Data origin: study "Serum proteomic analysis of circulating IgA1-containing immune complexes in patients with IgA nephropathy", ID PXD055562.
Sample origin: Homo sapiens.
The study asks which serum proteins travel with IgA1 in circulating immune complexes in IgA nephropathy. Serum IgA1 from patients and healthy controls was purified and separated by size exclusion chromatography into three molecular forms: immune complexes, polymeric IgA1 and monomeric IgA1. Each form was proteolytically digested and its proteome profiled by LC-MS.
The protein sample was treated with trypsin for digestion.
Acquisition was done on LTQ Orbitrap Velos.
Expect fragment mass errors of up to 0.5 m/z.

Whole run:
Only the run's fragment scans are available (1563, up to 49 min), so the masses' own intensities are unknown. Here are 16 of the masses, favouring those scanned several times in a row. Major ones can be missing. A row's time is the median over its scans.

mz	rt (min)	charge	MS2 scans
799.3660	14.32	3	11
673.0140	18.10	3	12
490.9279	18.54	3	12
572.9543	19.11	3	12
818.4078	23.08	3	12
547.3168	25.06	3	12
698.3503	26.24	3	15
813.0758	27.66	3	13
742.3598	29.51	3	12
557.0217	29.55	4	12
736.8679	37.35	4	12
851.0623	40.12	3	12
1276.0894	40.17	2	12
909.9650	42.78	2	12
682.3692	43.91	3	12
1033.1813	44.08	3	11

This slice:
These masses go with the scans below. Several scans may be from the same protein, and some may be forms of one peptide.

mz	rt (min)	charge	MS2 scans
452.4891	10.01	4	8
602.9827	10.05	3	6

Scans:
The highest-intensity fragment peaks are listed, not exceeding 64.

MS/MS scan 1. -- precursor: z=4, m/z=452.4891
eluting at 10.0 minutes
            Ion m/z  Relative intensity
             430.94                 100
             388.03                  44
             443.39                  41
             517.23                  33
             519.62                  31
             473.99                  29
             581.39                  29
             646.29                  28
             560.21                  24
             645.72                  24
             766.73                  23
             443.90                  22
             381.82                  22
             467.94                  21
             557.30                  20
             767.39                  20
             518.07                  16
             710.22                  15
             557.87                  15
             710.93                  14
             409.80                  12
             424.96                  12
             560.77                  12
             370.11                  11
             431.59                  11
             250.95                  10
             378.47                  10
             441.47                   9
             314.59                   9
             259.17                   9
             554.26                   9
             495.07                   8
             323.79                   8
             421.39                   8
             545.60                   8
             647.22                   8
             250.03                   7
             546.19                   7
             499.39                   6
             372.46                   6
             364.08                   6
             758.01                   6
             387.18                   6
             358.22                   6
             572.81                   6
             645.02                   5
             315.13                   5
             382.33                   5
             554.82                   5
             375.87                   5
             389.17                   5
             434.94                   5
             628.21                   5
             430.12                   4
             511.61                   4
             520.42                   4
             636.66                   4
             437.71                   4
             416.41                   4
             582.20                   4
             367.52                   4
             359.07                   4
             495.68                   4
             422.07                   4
ID: HLHEGAKSETAEELKK [99%]
Protein: Apolipoprotein L1 (APOL1, O14791)
Assigned peaks: {"b3 or y3": 388.03, "y4 or b4": 517.23, "y14+++": 519.62, "b11++": 581.39, "y5": 646.29, "b12++ or y12++": 645.72, "b14++": 766.73, "b13++ or y13++": 710.22, "y7++": 409.80, "b3-H2O or y3-H2O": 370.11, "b2": 250.95, "b4++ or y4++": 259.17, "b9++": 495.07, "y5 13C": 647.22}

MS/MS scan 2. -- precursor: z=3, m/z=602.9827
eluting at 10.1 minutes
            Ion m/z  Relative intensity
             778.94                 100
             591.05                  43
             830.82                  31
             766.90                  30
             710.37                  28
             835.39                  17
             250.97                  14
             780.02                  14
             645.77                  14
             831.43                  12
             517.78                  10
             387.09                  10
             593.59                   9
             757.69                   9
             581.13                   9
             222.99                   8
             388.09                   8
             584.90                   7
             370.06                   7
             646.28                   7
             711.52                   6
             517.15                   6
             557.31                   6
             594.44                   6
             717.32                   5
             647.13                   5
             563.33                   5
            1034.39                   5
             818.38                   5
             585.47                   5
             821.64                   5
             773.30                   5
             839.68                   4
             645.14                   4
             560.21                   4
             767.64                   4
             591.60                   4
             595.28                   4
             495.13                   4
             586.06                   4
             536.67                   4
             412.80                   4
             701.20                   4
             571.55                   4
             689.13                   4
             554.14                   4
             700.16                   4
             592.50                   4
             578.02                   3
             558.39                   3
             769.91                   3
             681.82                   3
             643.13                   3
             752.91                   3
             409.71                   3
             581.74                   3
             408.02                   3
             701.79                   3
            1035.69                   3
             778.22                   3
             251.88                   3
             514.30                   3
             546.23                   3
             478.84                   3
Same neutral mass as scan 1, in a different charge state and at about the same time. Shared peaks include that scan's b2, b9++, b11++ and b14++.
ID: HLHEGAKSETAEELKK [99%]
Protein: Apolipoprotein L1 (APOL1, O14791)
Assigned peaks: {"y14++": 778.94, "b15++": 830.82, "b14++": 766.90, "b13++ or y13++": 710.37, "y15++": 835.39, "b2": 250.97, "y12++ or b12++": 645.77, "y9++": 517.78, "b7++": 387.09, "b14-H2O++": 757.69, "b11++": 581.13, "y6": 717.32, "y9": 1034.39, "y7": 818.38, "b7": 773.30, "b6": 645.14, "b9++": 495.13}

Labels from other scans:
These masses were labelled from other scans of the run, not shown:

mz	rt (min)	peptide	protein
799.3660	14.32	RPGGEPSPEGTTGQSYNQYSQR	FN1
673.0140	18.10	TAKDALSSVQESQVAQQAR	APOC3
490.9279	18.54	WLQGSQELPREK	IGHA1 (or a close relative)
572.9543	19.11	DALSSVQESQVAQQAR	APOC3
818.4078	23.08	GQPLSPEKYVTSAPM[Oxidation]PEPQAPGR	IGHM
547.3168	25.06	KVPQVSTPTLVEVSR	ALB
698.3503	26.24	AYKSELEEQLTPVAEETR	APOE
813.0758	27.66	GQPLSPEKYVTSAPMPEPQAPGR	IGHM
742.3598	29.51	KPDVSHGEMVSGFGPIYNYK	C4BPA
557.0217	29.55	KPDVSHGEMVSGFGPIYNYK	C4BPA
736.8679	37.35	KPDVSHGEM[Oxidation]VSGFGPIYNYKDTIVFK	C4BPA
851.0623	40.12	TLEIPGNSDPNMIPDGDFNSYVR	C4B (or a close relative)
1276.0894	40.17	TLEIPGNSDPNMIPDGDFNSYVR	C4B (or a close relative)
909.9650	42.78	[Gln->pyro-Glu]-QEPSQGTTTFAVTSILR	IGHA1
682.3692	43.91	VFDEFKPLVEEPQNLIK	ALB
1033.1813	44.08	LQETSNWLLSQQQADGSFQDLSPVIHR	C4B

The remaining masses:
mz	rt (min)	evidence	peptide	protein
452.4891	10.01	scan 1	HLHEGAKSETAEELKK	APOL1
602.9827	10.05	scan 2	HLHEGAKSETAEELKK	APOL1